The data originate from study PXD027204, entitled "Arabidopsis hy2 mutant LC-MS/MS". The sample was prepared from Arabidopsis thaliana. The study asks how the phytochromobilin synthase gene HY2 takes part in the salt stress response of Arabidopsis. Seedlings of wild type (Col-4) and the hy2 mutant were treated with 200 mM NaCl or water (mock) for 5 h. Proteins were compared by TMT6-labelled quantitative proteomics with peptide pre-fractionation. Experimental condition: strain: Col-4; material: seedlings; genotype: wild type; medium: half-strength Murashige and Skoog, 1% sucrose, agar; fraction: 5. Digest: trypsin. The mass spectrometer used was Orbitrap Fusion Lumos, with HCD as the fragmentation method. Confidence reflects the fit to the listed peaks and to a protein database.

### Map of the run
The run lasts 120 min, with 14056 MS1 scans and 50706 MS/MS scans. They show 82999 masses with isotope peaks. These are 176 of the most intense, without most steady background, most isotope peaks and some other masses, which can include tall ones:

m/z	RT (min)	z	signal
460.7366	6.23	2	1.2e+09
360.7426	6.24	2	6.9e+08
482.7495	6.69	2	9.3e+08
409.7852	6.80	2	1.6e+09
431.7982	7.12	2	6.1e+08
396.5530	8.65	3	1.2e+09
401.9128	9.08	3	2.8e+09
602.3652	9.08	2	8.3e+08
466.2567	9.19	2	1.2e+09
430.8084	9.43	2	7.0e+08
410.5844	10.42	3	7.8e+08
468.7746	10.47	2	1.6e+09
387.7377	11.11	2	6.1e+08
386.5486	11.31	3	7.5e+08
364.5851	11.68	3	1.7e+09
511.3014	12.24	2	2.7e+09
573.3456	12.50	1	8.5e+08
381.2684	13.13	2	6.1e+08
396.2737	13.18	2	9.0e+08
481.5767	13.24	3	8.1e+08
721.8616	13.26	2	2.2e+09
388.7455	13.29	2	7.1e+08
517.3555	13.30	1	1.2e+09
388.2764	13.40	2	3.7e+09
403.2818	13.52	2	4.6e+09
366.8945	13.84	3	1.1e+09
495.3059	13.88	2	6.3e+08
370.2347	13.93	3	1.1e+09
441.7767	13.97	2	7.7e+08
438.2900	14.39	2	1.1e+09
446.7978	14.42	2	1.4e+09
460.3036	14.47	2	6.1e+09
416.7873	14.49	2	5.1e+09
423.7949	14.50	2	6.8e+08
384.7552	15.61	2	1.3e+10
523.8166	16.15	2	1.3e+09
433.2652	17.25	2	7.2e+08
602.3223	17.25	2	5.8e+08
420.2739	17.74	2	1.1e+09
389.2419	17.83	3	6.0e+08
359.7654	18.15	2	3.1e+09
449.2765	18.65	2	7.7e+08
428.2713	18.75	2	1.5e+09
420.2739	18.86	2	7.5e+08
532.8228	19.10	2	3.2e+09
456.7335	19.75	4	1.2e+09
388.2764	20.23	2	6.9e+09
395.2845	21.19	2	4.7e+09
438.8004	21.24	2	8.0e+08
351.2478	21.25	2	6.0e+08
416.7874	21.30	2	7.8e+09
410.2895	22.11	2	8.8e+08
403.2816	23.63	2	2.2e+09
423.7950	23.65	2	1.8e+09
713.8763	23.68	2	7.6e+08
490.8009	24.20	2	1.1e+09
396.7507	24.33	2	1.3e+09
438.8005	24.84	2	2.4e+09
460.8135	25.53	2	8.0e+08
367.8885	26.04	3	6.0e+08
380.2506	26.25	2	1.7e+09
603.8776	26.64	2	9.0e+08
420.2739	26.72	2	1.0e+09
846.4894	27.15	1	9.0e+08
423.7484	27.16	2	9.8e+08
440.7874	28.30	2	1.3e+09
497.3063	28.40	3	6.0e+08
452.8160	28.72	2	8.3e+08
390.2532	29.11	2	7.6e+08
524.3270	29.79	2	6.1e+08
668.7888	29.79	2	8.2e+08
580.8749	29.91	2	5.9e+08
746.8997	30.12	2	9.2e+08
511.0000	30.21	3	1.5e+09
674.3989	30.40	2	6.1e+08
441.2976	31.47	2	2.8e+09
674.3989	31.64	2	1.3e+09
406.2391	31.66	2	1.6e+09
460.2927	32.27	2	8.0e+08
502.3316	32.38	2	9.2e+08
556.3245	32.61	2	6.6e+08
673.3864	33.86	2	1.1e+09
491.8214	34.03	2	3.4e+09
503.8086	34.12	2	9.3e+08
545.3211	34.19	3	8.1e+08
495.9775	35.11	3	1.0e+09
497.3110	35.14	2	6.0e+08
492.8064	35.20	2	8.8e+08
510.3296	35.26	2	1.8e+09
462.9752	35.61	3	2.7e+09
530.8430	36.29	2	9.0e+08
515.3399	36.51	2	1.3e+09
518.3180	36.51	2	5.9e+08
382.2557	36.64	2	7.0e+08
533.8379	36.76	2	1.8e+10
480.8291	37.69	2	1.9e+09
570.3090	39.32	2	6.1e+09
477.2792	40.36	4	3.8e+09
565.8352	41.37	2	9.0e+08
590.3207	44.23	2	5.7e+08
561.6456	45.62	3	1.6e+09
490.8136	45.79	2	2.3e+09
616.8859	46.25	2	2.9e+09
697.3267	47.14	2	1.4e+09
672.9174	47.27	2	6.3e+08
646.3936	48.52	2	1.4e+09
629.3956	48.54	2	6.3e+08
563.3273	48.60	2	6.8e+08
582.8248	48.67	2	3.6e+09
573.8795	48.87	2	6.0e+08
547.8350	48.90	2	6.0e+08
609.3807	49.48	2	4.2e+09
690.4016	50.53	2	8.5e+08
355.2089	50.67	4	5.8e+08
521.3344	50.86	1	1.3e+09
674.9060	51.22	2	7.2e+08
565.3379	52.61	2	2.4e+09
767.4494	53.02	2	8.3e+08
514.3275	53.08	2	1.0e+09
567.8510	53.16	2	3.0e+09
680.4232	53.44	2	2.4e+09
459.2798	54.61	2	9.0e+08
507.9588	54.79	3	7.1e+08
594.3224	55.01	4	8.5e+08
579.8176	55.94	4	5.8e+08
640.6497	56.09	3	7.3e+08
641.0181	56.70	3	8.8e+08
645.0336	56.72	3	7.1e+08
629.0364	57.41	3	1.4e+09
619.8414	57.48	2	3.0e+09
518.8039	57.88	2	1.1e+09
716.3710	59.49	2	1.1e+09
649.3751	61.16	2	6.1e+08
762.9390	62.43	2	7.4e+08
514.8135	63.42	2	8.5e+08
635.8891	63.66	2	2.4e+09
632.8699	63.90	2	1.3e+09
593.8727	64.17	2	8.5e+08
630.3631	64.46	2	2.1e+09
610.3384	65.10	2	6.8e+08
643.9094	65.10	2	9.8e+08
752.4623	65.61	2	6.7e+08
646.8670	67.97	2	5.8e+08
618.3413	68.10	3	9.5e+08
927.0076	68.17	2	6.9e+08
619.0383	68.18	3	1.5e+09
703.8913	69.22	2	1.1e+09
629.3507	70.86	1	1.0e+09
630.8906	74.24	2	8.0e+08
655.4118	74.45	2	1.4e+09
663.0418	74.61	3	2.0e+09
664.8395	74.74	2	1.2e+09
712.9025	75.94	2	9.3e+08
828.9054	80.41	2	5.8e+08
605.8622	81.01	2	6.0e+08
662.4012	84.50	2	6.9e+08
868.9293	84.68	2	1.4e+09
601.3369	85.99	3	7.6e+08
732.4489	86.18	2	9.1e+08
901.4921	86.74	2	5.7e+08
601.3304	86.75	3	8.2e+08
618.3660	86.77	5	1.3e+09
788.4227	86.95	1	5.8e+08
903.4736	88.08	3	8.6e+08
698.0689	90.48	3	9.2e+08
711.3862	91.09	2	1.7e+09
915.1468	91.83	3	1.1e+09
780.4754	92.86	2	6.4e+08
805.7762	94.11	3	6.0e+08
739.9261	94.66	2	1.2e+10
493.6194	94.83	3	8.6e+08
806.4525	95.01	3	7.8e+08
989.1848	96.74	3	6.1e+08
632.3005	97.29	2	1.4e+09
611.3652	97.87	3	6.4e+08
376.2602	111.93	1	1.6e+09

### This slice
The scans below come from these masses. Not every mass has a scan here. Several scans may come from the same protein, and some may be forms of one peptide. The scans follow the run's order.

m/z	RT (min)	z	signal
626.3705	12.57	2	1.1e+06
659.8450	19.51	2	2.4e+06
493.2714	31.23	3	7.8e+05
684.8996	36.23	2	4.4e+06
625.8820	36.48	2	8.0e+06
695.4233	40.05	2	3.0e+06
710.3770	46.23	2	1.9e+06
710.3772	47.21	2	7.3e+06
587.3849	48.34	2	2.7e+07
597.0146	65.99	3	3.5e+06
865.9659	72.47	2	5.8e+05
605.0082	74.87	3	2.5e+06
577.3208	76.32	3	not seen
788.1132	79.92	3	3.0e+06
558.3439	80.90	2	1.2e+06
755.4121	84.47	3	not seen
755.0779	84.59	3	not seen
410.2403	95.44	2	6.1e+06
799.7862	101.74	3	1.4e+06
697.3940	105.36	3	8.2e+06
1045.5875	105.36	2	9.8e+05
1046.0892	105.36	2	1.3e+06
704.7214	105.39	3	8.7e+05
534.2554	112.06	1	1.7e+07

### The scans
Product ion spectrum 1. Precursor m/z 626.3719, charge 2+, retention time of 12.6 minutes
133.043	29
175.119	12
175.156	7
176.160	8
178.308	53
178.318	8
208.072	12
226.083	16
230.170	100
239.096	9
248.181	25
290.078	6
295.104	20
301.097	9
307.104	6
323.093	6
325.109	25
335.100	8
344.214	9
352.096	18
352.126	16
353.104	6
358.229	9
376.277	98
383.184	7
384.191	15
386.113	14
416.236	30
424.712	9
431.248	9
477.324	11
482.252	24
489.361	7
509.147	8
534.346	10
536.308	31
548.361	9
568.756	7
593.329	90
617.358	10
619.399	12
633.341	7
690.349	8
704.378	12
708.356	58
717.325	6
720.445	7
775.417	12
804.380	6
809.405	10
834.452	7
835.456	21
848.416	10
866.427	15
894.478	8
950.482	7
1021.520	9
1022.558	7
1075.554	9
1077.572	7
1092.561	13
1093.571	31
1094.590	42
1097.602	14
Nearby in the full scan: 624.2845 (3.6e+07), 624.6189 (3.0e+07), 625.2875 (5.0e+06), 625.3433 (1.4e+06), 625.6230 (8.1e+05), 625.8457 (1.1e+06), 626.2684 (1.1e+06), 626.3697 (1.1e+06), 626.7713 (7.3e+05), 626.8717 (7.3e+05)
Assignments:
y1	376.277
y2	477.324
y3	548.361
y4	619.399
y5	720.445
b1	344.214
b2	431.248
b4	633.341
b5	704.378
b6	775.417
tag ion	230.170
Candidate: [+229.1629]-NSTTAATK[+229.1629] (confidence 99%)

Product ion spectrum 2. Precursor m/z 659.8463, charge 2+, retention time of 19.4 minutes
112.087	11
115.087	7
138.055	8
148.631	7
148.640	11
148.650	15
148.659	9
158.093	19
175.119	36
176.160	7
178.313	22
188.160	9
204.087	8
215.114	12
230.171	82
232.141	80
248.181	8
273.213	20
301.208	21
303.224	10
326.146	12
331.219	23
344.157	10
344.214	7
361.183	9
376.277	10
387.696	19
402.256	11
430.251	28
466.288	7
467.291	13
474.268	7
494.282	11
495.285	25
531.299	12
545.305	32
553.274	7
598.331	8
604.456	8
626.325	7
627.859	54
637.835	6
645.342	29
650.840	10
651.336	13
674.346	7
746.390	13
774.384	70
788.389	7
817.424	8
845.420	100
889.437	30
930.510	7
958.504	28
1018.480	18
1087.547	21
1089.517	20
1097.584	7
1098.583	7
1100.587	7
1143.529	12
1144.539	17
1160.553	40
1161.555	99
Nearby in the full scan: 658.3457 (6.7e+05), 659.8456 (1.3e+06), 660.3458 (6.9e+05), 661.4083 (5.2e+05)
Assignments:
y1	175.119
y2	232.141
y3	361.183
y4	474.268
y5	545.305
y6	674.346
y7	788.389
y8	889.437
y9	1018.480
b1	301.208
b2	430.251
b3	531.299
b4	645.342
b5	774.384
b6	845.420
b7	958.504
b8	1087.547
y1-17	158.093
y2-17	215.114
y3-17	344.157
a1	273.213
a2	402.256
a5	746.390
a6	817.424
a7	930.510
parent-18(2+)	650.840
parent-17(2+)	651.336
imm R-17	112.087
tag ion	230.171
Candidate: [+229.1629]-AETNEAIEGR (confidence 99%)

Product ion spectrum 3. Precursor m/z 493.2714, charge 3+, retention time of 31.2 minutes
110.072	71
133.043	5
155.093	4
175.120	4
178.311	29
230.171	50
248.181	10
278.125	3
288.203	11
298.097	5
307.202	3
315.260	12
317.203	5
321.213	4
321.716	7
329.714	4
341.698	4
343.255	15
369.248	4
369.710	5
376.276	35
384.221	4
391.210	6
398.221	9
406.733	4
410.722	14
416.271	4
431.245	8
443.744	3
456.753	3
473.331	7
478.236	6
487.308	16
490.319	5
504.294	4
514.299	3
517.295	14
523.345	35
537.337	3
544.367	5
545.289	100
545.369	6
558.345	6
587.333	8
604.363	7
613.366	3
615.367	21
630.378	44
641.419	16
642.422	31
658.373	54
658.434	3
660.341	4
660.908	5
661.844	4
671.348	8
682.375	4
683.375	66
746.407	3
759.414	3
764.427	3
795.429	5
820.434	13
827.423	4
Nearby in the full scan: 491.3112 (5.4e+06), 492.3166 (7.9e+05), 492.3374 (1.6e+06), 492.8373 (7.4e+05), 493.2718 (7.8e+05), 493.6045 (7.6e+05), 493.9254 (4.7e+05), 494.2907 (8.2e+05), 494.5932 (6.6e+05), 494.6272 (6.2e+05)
Assignments:
y1	376.276
y2	523.345
y3	683.375
y4	820.434
y4(2+)	410.722
b1	317.203
b3	431.245
b4	545.289
b5	658.373
b6	795.429
b6(2+)	398.221
b7(2+)	478.236
a4	517.295
a5	630.378
int HC[+57.0215]	298.097
imm H	110.072
imm C(cam)	133.043
tag ion	230.171
Candidate: [+229.1629]-SGGNIHC[+57.0215]FK[+229.1629] (confidence 99%)

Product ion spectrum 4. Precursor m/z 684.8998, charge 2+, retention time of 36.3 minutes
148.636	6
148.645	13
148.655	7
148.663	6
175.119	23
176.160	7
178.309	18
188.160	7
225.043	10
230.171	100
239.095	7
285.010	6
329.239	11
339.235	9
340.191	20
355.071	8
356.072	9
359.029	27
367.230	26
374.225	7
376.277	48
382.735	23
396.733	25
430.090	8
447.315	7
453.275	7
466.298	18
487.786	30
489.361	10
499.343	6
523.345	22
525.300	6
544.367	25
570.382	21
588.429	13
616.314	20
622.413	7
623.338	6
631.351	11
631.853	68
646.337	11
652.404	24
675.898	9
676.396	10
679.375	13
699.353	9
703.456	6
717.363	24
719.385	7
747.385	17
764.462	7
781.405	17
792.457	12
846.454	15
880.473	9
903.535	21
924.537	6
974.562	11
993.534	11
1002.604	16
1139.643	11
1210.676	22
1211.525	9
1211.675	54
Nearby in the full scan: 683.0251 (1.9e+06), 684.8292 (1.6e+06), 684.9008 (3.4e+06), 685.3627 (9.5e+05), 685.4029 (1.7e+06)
Assignments:
y1	376.277
y2	523.345
y3	622.413
y6	924.537
b2	374.225
b5	646.337
b6	747.385
b7	846.454
a6	719.385
parent-18(2+)	675.898
tag ion	230.171
parent-18(2+) 13C	676.396
Candidate: [+229.1629]-GSASNTVFK[+229.1629] (confidence 99%)
Likely also present: [+229.1629]-HVAEDVLK[+229.1629]/2 at m/z 684.91, with b2 466.298, y2 489.361, y3 588.429, y4 703.456, b5 781.405, b6 880.473, y6 903.535, y7 1002.604

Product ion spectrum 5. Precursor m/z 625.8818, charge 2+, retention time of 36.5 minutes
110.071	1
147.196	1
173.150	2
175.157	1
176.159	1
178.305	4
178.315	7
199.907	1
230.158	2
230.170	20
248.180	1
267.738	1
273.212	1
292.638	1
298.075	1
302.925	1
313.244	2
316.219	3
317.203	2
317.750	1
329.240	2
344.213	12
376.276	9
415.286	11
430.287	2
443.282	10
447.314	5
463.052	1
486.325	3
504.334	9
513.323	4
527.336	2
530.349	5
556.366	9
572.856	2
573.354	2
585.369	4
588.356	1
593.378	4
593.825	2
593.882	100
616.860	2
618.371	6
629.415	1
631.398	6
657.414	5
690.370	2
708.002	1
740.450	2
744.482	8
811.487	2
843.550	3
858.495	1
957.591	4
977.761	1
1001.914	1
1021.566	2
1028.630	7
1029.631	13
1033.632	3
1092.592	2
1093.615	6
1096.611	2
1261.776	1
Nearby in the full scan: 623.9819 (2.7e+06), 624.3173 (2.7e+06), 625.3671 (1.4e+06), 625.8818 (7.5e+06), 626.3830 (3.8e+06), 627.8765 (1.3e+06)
Assignments:
y1	376.276
y2	447.314
b1	344.213
b2	443.282
b3	556.366
b4	657.414
y2-17	430.287
y3-64	530.349
y4-64	631.398
y5-64	744.482
y6-64	843.550
b5-64	740.450
b6-64	811.487
a1	316.219
a2	415.286
a4	629.415
parent-64(2+)	593.882
tag ion	230.170
Candidate: [+229.1629]-NVLTM[+15.9949]AK[+229.1629] (confidence 80%); anything else (confidence 20%)

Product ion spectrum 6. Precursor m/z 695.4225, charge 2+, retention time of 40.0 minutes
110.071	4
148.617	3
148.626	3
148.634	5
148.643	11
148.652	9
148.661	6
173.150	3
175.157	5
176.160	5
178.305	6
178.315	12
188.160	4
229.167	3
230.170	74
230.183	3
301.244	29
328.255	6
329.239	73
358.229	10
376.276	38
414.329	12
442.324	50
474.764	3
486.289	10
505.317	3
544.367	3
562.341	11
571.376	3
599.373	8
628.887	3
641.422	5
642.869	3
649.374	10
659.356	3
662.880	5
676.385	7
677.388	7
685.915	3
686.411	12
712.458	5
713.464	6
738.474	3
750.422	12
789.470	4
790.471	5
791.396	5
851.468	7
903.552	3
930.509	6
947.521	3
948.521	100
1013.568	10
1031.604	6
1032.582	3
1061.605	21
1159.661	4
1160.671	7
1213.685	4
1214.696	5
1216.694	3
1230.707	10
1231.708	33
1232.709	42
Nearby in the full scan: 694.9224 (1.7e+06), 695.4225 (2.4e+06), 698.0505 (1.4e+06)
Assignments:
y1	376.276
y2	505.317
y3	562.341
y4	649.374
y5	750.422
y6	851.468
y7	948.521
y7(2+)	474.764
y8	1061.605
b1	329.239
b2	442.324
y7-18	930.509
a1	301.244
a2	414.329
parent-18(2+)	686.411
tag ion	230.170
Candidate: [+229.1629]-VIPTTSGEK[+229.1629] (confidence 99%)
Likely also present: [+229.1629]-QQLLGQDK[+229.1629]/2 at m/z 694.42, with b2 486.289, b3 599.373, y4 676.385, b4 712.458, y5 789.470

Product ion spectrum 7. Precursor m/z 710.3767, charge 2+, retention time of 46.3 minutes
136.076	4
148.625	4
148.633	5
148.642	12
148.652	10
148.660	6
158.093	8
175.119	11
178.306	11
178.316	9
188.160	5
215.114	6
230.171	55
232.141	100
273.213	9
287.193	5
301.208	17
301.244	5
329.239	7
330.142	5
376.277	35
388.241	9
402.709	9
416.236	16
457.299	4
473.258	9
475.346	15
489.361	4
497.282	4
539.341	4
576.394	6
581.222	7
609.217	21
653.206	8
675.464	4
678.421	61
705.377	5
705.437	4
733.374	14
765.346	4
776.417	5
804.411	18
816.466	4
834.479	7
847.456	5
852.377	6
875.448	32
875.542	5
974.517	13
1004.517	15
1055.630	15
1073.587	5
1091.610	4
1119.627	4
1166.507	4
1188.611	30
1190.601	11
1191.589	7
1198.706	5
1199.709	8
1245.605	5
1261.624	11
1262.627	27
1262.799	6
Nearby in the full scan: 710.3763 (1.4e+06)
Assignments:
y1	175.119
y2	232.141
y10	1004.517
b1	287.193
b2	416.236
b3	473.258
b5	733.374
b6	804.411
b7	875.448
b8	974.517
b9	1073.587
b10	1188.611
y1-17	158.093
y2-17	215.114
y3-17	330.142
a2	388.241
a5	705.377
a6	776.417
a7	847.456
imm Y	136.076
tag ion	230.171
Candidate: [+229.1629]-GEGPYAAVVDGR (confidence 99%)

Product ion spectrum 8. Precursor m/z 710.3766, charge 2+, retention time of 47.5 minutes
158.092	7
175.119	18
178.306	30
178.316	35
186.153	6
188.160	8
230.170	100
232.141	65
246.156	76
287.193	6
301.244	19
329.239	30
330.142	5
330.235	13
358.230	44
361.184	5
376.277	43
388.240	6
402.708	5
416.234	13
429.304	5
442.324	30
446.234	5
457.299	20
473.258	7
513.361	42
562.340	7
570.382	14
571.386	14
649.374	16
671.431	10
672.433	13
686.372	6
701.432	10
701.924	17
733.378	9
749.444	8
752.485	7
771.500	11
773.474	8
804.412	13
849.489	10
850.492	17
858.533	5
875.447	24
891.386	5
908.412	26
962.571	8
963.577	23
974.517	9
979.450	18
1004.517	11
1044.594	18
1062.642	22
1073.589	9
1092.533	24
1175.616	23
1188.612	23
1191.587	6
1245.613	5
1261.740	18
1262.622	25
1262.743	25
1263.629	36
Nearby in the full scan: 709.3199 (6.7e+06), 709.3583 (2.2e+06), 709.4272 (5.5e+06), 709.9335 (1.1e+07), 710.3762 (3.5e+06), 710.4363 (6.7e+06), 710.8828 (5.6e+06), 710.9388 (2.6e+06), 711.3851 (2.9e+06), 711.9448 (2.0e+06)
Same precursor as scan 7. Recurring here: that scan's b6, b7, b8, b9, b10, y1, y2 and y10.
Assignments:
y1	175.119
y2	232.141
y4	446.234
y10	1004.517
b1	287.193
b2	416.234
b3	473.258
b5	733.378
b6	804.412
b7	875.447
b8	974.517
b9	1073.589
b10	1188.612
y1-17	158.092
y3-17	330.142
a2	388.240
tag ion	230.170
Candidate: [+229.1629]-GEGPYAAVVDGR (confidence 99%)
Likely also present: [+229.1629]-VLAPYSAEDAR/2 at m/z 710.88, with y2 246.156, y3 361.184, b2 442.324, b3 513.361, b5 773.474, y8 908.412, y9 979.450, y10 1092.533, b9 1175.616

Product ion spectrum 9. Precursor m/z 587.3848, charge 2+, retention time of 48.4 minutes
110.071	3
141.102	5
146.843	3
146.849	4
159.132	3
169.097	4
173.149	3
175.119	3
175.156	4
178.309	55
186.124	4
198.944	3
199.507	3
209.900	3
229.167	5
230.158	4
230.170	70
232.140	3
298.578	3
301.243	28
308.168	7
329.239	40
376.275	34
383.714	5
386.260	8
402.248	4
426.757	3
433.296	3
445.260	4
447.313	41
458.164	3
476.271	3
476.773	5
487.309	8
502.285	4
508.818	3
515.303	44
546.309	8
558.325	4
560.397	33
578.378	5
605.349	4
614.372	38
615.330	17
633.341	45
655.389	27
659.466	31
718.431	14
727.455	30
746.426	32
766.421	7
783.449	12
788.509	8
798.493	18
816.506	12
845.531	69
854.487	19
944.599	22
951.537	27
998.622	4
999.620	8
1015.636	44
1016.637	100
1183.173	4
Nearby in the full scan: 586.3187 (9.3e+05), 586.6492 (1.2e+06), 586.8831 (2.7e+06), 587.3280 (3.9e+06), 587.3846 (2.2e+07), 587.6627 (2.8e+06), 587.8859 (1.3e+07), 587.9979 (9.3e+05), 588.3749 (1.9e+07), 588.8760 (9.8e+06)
Assignments:
y1	376.275
y2	447.313
y3	560.397
y4	659.466
y5	788.509
y6	845.531
b1	329.239
b2	386.260
b3	515.303
b4	614.372
b5	727.455
b6	798.493
a1	301.243
a3	487.309
parent-18(2+)	578.378
tag ion	230.170
Candidate: [+229.1629]-VGEVIAK[+229.1629] (confidence 99%)

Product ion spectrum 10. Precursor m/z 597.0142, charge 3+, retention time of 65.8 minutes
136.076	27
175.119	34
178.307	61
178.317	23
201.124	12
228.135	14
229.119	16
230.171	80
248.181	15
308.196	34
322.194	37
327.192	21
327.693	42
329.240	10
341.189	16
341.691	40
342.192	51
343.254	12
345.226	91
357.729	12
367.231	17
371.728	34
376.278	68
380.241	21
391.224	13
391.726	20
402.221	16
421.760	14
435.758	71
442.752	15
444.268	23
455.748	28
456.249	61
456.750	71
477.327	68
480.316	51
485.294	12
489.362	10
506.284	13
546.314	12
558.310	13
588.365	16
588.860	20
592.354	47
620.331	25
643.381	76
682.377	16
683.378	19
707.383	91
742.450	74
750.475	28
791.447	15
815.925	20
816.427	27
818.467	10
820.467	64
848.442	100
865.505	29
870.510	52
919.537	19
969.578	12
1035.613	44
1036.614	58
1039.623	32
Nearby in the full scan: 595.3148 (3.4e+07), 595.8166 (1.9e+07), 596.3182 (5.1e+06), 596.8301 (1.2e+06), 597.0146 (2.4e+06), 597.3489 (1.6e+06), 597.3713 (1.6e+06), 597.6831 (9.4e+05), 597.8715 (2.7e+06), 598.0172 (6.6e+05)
Assignments:
y1	376.278
y2	477.327
y3	592.354
y4	707.383
y5	820.467
y6	919.537
b1	367.231
b2	480.316
b3	643.381
b3(2+)	322.194
b4	742.450
b4(2+)	371.728
b5	870.510
b5(2+)	435.758
b6	969.578
b6(2+)	485.294
y5-17(2+)	402.221
int QVID	456.249
imm Y	136.076
tag ion	230.171
Candidate: [+229.1629]-HLYVQVIDDTK[+229.1629] (confidence 99%)
Likely also present: [+229.1629]-GDFAIDIGR/2 at m/z 596.83, with y1 175.119, y3 345.226, b4 620.331, y7 791.447, b6 848.442

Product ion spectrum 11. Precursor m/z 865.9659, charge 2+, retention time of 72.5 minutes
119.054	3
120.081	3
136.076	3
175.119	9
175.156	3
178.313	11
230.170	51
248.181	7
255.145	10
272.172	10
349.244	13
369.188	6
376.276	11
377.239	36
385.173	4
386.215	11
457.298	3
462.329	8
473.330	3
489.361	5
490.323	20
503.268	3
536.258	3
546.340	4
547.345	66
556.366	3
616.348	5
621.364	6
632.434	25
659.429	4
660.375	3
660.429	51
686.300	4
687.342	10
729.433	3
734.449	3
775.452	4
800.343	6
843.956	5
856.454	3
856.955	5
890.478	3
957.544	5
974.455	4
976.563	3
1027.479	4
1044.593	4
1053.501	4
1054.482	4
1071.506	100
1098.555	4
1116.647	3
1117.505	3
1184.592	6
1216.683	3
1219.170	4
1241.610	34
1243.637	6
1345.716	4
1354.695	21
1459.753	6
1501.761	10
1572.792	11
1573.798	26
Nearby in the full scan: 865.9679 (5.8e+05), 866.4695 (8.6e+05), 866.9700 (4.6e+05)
Assignments:
y1	175.119
y2	272.172
y3	386.215
y6	687.342
y9	974.455
y10	1071.506
y10(2+)	536.258
y11	1184.592
y12	1241.610
y13	1354.695
b1	377.239
b2	490.323
b3	547.345
b4	660.429
b8	1044.593
b10	1216.683
b11	1345.716
b12	1459.753
y2-17	255.145
y3-17	369.188
y10-18	1053.501
y10-17	1054.482
a1	349.244
a2	462.329
a4	632.434
parent-18(2+)	856.955
int PGTE	385.173
imm F	120.081
tag ion	230.170
Candidate: [+229.1629]-FIGIPGTETAENPR (confidence 99%)

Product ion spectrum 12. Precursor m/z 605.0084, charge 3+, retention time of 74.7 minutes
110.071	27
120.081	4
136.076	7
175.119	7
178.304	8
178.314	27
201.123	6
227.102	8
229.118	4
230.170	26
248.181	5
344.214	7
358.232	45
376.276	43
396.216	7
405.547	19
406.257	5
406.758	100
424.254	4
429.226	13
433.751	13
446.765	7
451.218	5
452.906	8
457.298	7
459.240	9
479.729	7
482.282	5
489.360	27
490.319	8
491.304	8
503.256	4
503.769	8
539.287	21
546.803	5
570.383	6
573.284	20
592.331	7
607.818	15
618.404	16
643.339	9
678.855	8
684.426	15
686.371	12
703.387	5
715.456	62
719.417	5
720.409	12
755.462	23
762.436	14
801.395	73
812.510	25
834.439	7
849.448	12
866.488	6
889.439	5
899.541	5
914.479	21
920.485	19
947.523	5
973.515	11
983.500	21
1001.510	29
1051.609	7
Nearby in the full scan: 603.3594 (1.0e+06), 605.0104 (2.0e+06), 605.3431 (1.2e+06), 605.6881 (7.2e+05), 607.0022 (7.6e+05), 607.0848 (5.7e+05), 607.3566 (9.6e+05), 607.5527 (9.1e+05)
Assignments:
y1	376.276
y2	489.360
y3	618.404
y4	715.456
y4(2+)	358.232
y5	812.510
y5(2+)	406.758
y6	899.541
b1	344.214
b2	459.240
b3	573.284
b4	686.371
b5	801.395
b6	914.479
b7	1001.510
b7-18	983.500
a7	973.515
int LS	201.123
int PE	227.102
int LD	229.118
tag ion	230.170
Candidate: [+229.1629]-NDNLDLSPPELK[+229.1629] (confidence 99%)

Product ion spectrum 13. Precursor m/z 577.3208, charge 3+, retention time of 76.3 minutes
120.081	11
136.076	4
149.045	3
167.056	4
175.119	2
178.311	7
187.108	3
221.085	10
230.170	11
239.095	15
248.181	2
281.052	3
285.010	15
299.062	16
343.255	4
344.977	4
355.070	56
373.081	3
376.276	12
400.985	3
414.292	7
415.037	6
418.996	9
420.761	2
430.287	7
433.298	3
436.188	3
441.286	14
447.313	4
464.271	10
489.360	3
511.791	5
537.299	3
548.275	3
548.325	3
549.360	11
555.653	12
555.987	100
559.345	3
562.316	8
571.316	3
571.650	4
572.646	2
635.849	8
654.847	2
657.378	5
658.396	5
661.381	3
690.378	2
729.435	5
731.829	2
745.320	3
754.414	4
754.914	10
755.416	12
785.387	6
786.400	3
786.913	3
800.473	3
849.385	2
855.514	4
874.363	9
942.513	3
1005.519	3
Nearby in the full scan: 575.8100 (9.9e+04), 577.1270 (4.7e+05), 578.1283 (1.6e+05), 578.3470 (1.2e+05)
Assignments: nothing assigned
Candidate: unassigned

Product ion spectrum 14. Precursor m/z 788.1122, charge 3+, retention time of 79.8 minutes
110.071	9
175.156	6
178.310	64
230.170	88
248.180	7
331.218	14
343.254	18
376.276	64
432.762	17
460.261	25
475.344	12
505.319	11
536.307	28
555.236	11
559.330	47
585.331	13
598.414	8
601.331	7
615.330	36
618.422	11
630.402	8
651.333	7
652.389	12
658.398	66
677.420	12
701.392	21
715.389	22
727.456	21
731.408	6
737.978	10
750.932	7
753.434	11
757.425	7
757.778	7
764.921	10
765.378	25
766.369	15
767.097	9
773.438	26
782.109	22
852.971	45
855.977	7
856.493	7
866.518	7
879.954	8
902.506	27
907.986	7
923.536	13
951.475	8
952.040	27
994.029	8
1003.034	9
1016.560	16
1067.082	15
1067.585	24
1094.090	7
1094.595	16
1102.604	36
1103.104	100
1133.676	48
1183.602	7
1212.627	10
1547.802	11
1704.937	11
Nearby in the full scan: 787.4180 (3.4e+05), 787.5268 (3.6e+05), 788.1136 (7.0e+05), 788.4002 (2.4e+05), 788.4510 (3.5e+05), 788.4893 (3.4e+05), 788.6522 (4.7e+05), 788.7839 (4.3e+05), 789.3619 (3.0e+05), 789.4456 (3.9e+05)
Assignments:
y1	376.276
y2	505.319
y3	652.389
y4	753.434
y5	866.518
y6	923.536
y8	1133.676
y13	1704.937
y13(2+)	852.971
y14(2+)	902.506
y15(2+)	952.040
y16(2+)	1016.560
b1	331.218
b2	460.261
b3	559.330
b4	658.398
b6	856.493
b9(2+)	615.330
b14(2+)	855.977
b16(2+)	994.029
b9-17	1212.627
a4	630.402
parent-18(3+)	782.109
tag ion	230.170
Candidate: [+229.1629]-TEVVPTC[+57.0215]GRPLGLTFEK[+229.1629] (confidence 99%)

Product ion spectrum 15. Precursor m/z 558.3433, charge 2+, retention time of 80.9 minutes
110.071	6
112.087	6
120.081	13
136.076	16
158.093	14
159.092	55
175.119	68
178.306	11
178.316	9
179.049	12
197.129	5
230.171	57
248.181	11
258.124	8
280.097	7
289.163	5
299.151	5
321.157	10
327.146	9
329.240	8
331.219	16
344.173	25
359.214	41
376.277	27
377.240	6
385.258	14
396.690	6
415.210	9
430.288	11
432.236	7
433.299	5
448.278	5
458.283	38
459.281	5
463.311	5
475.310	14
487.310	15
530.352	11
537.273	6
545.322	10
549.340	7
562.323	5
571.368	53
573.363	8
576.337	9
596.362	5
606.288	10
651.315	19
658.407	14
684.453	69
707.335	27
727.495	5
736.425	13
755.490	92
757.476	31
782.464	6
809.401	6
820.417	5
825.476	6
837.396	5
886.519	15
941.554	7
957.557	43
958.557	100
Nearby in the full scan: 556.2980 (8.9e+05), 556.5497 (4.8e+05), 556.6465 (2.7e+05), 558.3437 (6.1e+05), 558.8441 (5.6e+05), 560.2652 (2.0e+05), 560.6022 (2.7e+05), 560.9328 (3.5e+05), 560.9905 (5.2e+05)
Assignments:
y1	175.119
y3	432.236
y4	545.322
y5	658.407
y6	757.476
b1	359.214
b2	458.283
b3	571.368
b4	684.453
b5	755.490
y1-17	158.093
y2-17	344.173
y3-17	415.210
a1	331.219
a2	430.288
a5	727.495
parent-18(2+)	549.340
int AW	258.124
imm R-17	112.087
imm W	159.092
tag ion	230.171
Candidate: [+229.1629]-EVLLAWR (confidence 99%)

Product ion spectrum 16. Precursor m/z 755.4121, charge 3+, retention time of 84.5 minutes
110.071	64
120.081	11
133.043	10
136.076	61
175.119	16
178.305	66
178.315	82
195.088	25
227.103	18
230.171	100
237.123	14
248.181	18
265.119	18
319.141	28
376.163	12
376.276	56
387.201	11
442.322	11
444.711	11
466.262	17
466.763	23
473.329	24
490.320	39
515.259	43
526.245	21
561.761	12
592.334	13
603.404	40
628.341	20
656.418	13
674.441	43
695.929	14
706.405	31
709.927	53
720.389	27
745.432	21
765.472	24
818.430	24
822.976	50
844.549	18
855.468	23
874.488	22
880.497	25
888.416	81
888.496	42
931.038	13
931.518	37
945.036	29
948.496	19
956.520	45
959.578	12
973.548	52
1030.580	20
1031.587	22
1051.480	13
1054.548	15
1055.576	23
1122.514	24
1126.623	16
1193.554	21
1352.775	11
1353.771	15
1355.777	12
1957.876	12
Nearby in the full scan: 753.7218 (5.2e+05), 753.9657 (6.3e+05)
Assignments:
y1	376.276
y2	490.320
y3	603.404
y4	674.441
y6	844.549
y7	959.578
b2	442.322
b5	818.430
b6	931.518
b7	1030.580
imm C(cam)	133.043
tag ion	230.171
b7 13C	1031.587
Candidate: [+229.1629]-VIM[+15.9949]DNLVC[+57.0215]NN[+0.9840]GLALNK[+229.1629] with an M+1 precursor (confidence 90%)

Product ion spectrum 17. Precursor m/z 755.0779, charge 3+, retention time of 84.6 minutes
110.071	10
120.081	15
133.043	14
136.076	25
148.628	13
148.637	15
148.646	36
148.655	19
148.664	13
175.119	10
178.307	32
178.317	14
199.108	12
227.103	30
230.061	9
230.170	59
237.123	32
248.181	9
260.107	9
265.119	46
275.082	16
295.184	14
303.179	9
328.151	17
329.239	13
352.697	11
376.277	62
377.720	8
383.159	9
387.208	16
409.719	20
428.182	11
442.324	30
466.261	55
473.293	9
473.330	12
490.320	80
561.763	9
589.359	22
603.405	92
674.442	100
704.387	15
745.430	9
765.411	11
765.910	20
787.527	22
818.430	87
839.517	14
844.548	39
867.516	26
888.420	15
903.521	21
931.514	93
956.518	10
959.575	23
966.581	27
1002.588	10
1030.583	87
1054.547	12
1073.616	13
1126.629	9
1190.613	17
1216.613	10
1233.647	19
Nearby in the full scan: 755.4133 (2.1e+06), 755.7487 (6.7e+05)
Assignments:
y1	376.277
y2	490.320
y3	603.405
y4	674.442
y5	787.527
y6	844.548
y7	959.575
y8	1073.616
y9	1233.647
b1	329.239
b2	442.324
b3	589.359
b4	704.387
b5	818.430
b6	931.514
b7	1030.583
b8	1190.613
y2-17	473.293
y9-17	1216.613
b6-64	867.516
b7-64	966.581
a6	903.521
a7	1002.588
int VC[+57.0215]	260.107
int C[+57.0215]N	275.082
imm C(cam)	133.043
tag ion	230.170
Candidate: [+229.1629]-VIM[+15.9949]DNLVC[+57.0215]NN[+0.9840]GLALNK[+229.1629] (confidence 99%)

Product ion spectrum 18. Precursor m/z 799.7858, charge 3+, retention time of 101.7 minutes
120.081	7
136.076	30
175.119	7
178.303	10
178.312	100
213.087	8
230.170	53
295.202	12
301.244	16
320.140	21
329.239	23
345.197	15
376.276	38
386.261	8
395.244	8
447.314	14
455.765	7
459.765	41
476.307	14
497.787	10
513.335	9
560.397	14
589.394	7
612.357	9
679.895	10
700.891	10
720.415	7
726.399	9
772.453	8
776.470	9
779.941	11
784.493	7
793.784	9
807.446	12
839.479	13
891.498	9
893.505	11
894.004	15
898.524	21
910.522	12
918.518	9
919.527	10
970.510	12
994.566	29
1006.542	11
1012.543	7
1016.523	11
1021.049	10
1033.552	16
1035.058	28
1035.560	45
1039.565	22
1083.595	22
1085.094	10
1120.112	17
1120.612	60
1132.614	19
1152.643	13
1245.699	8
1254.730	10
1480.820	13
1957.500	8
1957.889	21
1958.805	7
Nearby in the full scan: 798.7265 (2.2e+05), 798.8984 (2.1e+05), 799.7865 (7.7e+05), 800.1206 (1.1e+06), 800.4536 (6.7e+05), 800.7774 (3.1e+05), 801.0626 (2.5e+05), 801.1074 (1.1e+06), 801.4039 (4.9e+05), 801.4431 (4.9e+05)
Assignments:
y1	376.276
y3	589.394
y3(2+)	295.202
y5(2+)	395.244
y6	918.518
y6(2+)	459.765
y7	1033.552
y8	1132.614
y9	1245.699
y10(2+)	679.895
y12(2+)	779.941
y15(2+)	893.505
y17(2+)	1006.542
y18(2+)	1035.058
b1	329.239
b2	386.261
b4	612.357
b6	726.399
b7	839.479
b8	910.522
b9	1039.565
b10	1152.643
y5-17	772.453
y7-17	1016.523
a1	301.244
parent-18(3+)	793.784
tag ion	230.170
y15(2+) 13C	894.004
y18(2+) 13C	1035.560
Candidate: [+229.1629]-VGPEGGLAELIVDEAEGRK[+229.1629] (confidence 99%)
Likely also present: [+229.1629]-FETLSYLPDLTDSELAK[+229.1629]/3 at m/z 800.77, with y2 447.314, y3 560.397, b4 720.415, y5 776.470, b5 807.446, y6 891.498, b6 970.510, b7 1083.595

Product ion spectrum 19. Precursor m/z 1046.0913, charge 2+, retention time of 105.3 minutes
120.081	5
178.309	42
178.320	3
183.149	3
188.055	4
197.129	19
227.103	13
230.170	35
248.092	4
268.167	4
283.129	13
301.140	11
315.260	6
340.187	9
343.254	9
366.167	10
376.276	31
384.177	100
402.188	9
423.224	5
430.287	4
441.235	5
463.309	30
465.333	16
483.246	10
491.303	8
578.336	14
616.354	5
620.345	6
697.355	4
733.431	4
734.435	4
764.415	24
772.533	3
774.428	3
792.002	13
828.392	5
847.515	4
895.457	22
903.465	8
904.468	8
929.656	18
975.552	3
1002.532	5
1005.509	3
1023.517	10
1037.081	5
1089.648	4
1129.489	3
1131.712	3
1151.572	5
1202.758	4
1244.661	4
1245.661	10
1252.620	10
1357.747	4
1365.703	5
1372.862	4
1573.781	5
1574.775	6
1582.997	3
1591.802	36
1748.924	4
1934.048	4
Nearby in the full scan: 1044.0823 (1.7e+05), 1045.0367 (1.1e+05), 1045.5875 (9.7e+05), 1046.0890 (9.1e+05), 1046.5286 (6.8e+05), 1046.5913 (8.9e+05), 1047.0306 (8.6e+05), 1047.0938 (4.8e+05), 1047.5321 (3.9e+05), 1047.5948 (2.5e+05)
Assignments:
y1	376.276
y2	491.303
y3	620.345
y4	733.431
y6	975.552
b1	343.254
b2	430.287
b4	616.354
b6	774.428
b7	903.465
b8	1002.532
b10	1244.661
b11	1357.747
a1	315.260
parent-17(2+)	1037.081
tag ion	230.170
y4 13C	734.435
b7 13C	904.468
b10 13C	1245.661
Candidate: [+229.1629]-ISGETGEVLELLEDK[+229.1629] with an M+1 precursor (confidence 99%)

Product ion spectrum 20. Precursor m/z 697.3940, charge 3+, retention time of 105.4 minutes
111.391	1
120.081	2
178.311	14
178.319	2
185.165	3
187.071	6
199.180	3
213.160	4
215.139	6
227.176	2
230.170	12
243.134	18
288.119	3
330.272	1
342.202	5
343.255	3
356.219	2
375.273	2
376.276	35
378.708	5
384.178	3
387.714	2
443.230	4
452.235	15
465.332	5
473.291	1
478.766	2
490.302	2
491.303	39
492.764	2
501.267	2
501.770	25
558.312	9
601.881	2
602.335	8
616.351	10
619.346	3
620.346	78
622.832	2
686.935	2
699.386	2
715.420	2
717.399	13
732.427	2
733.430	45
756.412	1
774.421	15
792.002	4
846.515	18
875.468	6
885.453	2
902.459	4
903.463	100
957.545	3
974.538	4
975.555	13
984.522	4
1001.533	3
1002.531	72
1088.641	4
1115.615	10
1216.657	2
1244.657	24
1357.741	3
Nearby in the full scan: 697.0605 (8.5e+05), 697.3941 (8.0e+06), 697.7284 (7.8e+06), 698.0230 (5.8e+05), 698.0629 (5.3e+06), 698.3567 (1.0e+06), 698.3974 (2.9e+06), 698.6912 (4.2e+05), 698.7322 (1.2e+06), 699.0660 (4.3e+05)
Assignments:
y1	376.276
y2	491.303
y3	620.346
y4	733.430
y5	846.515
y6	975.555
y7	1088.641
b1	343.255
b4	616.351
b5	717.399
b6	774.421
b7	903.463
b8	1002.531
b9	1115.615
b10	1244.657
b11	1357.741
y2-18	473.291
y3-18	602.335
y4-18	715.420
y6-18	957.545
b5-18	699.386
b6-18	756.412
b7-18	885.453
b8-18	984.522
a7	875.468
a8	974.538
a10	1216.657
int VL-28	185.165
int GE	187.071
int LL-28	199.180
int VL	213.160
int LE-28	215.139
int LL	227.176
int LE	243.134
int GET	288.119
int EVL	342.202
int LEL	356.219
tag ion	230.170
Candidate: [+229.1629]-ISGETGEVLELLEDK[+229.1629] (confidence 99%)

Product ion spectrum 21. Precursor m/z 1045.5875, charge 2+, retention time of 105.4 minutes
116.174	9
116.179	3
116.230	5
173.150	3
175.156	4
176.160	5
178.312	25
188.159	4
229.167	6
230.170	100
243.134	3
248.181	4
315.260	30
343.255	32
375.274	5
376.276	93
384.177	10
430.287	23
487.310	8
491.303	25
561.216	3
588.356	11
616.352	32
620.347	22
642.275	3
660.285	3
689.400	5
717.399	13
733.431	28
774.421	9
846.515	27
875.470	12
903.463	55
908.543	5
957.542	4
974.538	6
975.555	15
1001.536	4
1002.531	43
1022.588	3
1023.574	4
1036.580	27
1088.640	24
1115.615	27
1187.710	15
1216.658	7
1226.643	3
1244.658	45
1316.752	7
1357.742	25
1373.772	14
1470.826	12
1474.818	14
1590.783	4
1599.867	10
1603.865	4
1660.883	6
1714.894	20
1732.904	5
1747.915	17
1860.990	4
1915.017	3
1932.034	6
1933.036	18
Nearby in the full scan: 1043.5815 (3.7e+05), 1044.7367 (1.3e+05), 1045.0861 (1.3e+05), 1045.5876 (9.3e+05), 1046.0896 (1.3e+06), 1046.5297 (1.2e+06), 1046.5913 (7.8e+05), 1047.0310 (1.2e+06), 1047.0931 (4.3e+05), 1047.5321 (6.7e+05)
The same neutral mass as scan 20, in a different charge state and at about the same time. Shared peaks include that scan's b11, y1, y2, y3, y4, y5, y6 and y7.
Assignments:
y1	376.276
y2	491.303
y3	620.347
y4	733.431
y5	846.515
y6	975.555
y7	1088.640
y8	1187.710
y9	1316.752
y10	1373.772
y11	1474.818
y12	1603.865
y13	1660.883
y14	1747.915
b1	343.255
b2	430.287
b3	487.310
b4	616.352
b5	717.399
b6	774.421
b7	903.463
b8	1002.531
b9	1115.615
b10	1244.658
b11	1357.742
b12	1470.826
b13	1599.867
b14	1714.894
y6-18	957.542
b10-18	1226.643
a1	315.260
a4	588.356
a5	689.400
a7	875.470
a8	974.538
a10	1216.658
parent-18(2+)	1036.580
int LE	243.134
tag ion	230.170
Candidate: [+229.1629]-ISGETGEVLELLEDK[+229.1629] (confidence 99%)

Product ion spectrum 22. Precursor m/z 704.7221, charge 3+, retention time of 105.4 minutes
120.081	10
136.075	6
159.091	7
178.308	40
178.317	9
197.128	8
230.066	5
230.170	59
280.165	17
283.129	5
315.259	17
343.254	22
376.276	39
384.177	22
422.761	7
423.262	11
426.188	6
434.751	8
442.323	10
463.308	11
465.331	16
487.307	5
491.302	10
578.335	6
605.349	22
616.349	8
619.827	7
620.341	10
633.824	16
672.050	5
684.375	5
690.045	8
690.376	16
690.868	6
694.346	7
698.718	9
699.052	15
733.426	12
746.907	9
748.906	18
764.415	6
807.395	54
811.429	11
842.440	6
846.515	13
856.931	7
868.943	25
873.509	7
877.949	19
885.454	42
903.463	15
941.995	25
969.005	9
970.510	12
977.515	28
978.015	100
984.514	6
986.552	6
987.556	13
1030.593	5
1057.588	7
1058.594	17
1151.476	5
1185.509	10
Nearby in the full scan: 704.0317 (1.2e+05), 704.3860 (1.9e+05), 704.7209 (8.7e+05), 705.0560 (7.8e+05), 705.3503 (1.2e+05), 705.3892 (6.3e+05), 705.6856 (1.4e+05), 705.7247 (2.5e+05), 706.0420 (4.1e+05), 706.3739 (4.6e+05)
Compared with scan 21, this peptide measures about 21.98 Da heavier. The peaks in common include that scan's b3, b4, b7, y1, y2, y3, y4 and y5.
Assignments:
y1	376.276
y2	491.302
y3	620.341
y4	733.426
y5	846.515
y8(2+)	605.349
y11(2+)	748.906
y14(2+)	885.454
b1	343.254
b3	487.307
b4	616.349
b7	903.463
b8-18	984.514
a1	315.259
parent-18(3+)	698.718
tag ion	230.170
parent-18(3+) 13C	699.052
Candidate: [+229.1629]-ISGETGEVLELLEDK[+229.1629], carrying a sodium ion in place of a proton (+21.982 Da) at an undetermined site (confidence 90%)

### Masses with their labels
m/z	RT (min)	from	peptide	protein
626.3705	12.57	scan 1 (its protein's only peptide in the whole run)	[+229.1629]-NSTTAATK[+229.1629]	APXS (rests on one peptide)
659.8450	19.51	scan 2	[+229.1629]-AETNEAIEGR	ROPGAP7
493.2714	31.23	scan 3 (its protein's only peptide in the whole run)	[+229.1629]-SGGNIHC[+57.0215]FK[+229.1629]	PCO4 (rests on one peptide)
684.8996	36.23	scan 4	[+229.1629]-GSASNTVFK[+229.1629]	ROPGAP7
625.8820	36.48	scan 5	[+229.1629]-NVLTM[+15.9949]AK[+229.1629] (uncertain)	SSL9, if the peptide is right
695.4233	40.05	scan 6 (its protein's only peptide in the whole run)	[+229.1629]-VIPTTSGEK[+229.1629]	ycf3 (rests on one peptide)
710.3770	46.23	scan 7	[+229.1629]-GEGPYAAVVDGR	SSL9
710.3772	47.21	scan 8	[+229.1629]-GEGPYAAVVDGR	SSL9
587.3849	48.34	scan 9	[+229.1629]-VGEVIAK[+229.1629]	RPL18
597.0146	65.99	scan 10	[+229.1629]-HLYVQVIDDTK[+229.1629]	RPL18
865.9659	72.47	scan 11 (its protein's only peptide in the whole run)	[+229.1629]-FIGIPGTETAENPR	ABCA2 (rests on one peptide)
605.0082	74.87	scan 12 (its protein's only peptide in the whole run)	[+229.1629]-NDNLDLSPPELK[+229.1629]	Uncharacterized protein At5g44000 (Q67XY1) (rests on one peptide)
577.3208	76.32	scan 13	unknown	-
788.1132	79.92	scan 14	[+229.1629]-TEVVPTC[+57.0215]GRPLGLTFEK[+229.1629]	SSL9
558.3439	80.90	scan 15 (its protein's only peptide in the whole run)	[+229.1629]-EVLLAWR	POLD1 (rests on one peptide)
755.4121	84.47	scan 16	[+229.1629]-VIM[+15.9949]DNLVC[+57.0215]NN[+0.9840]GLALNK[+229.1629] with an M+1 precursor	SSL9
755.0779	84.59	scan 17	[+229.1629]-VIM[+15.9949]DNLVC[+57.0215]NN[+0.9840]GLALNK[+229.1629]	SSL9
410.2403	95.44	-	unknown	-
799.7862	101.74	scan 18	[+229.1629]-VGPEGGLAELIVDEAEGRK[+229.1629]	SSL9
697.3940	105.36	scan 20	[+229.1629]-ISGETGEVLELLEDK[+229.1629]	SSL9
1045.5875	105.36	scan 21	[+229.1629]-ISGETGEVLELLEDK[+229.1629]	SSL9
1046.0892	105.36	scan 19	[+229.1629]-ISGETGEVLELLEDK[+229.1629] with an M+1 precursor	SSL9
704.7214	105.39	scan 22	[+229.1629]-ISGETGEVLELLEDK[+229.1629] and a sodium ion in place of a proton (+21.982 Da), position not fixed by the fragments	SSL9
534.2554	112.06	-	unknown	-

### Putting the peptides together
- Scans 2 and 4: 2 peptides of Rho GTPase-activating protein 7 (ROPGAP7, Q8RWQ4). These scans cover residues 13-21 and 142-151 of its 870 residues.
- Scans 7, 8, 14, 16, 17, 18, 19, 20, 21 and 22: 5 peptides of Protein STRICTOSIDINE SYNTHASE-LIKE 9 (SSL9, Q9M1J6). These scans cover residues 63-74, 101-117, 134-152, 207-222 and 321-335 of its 370 residues. Scan 5 may belong here too.
- Scans 9 and 10: 2 peptides of Large ribosomal subunit protein uL18c (RPL18, Q9SX68). These scans cover residues 85-95 and 127-133 of its 170 residues.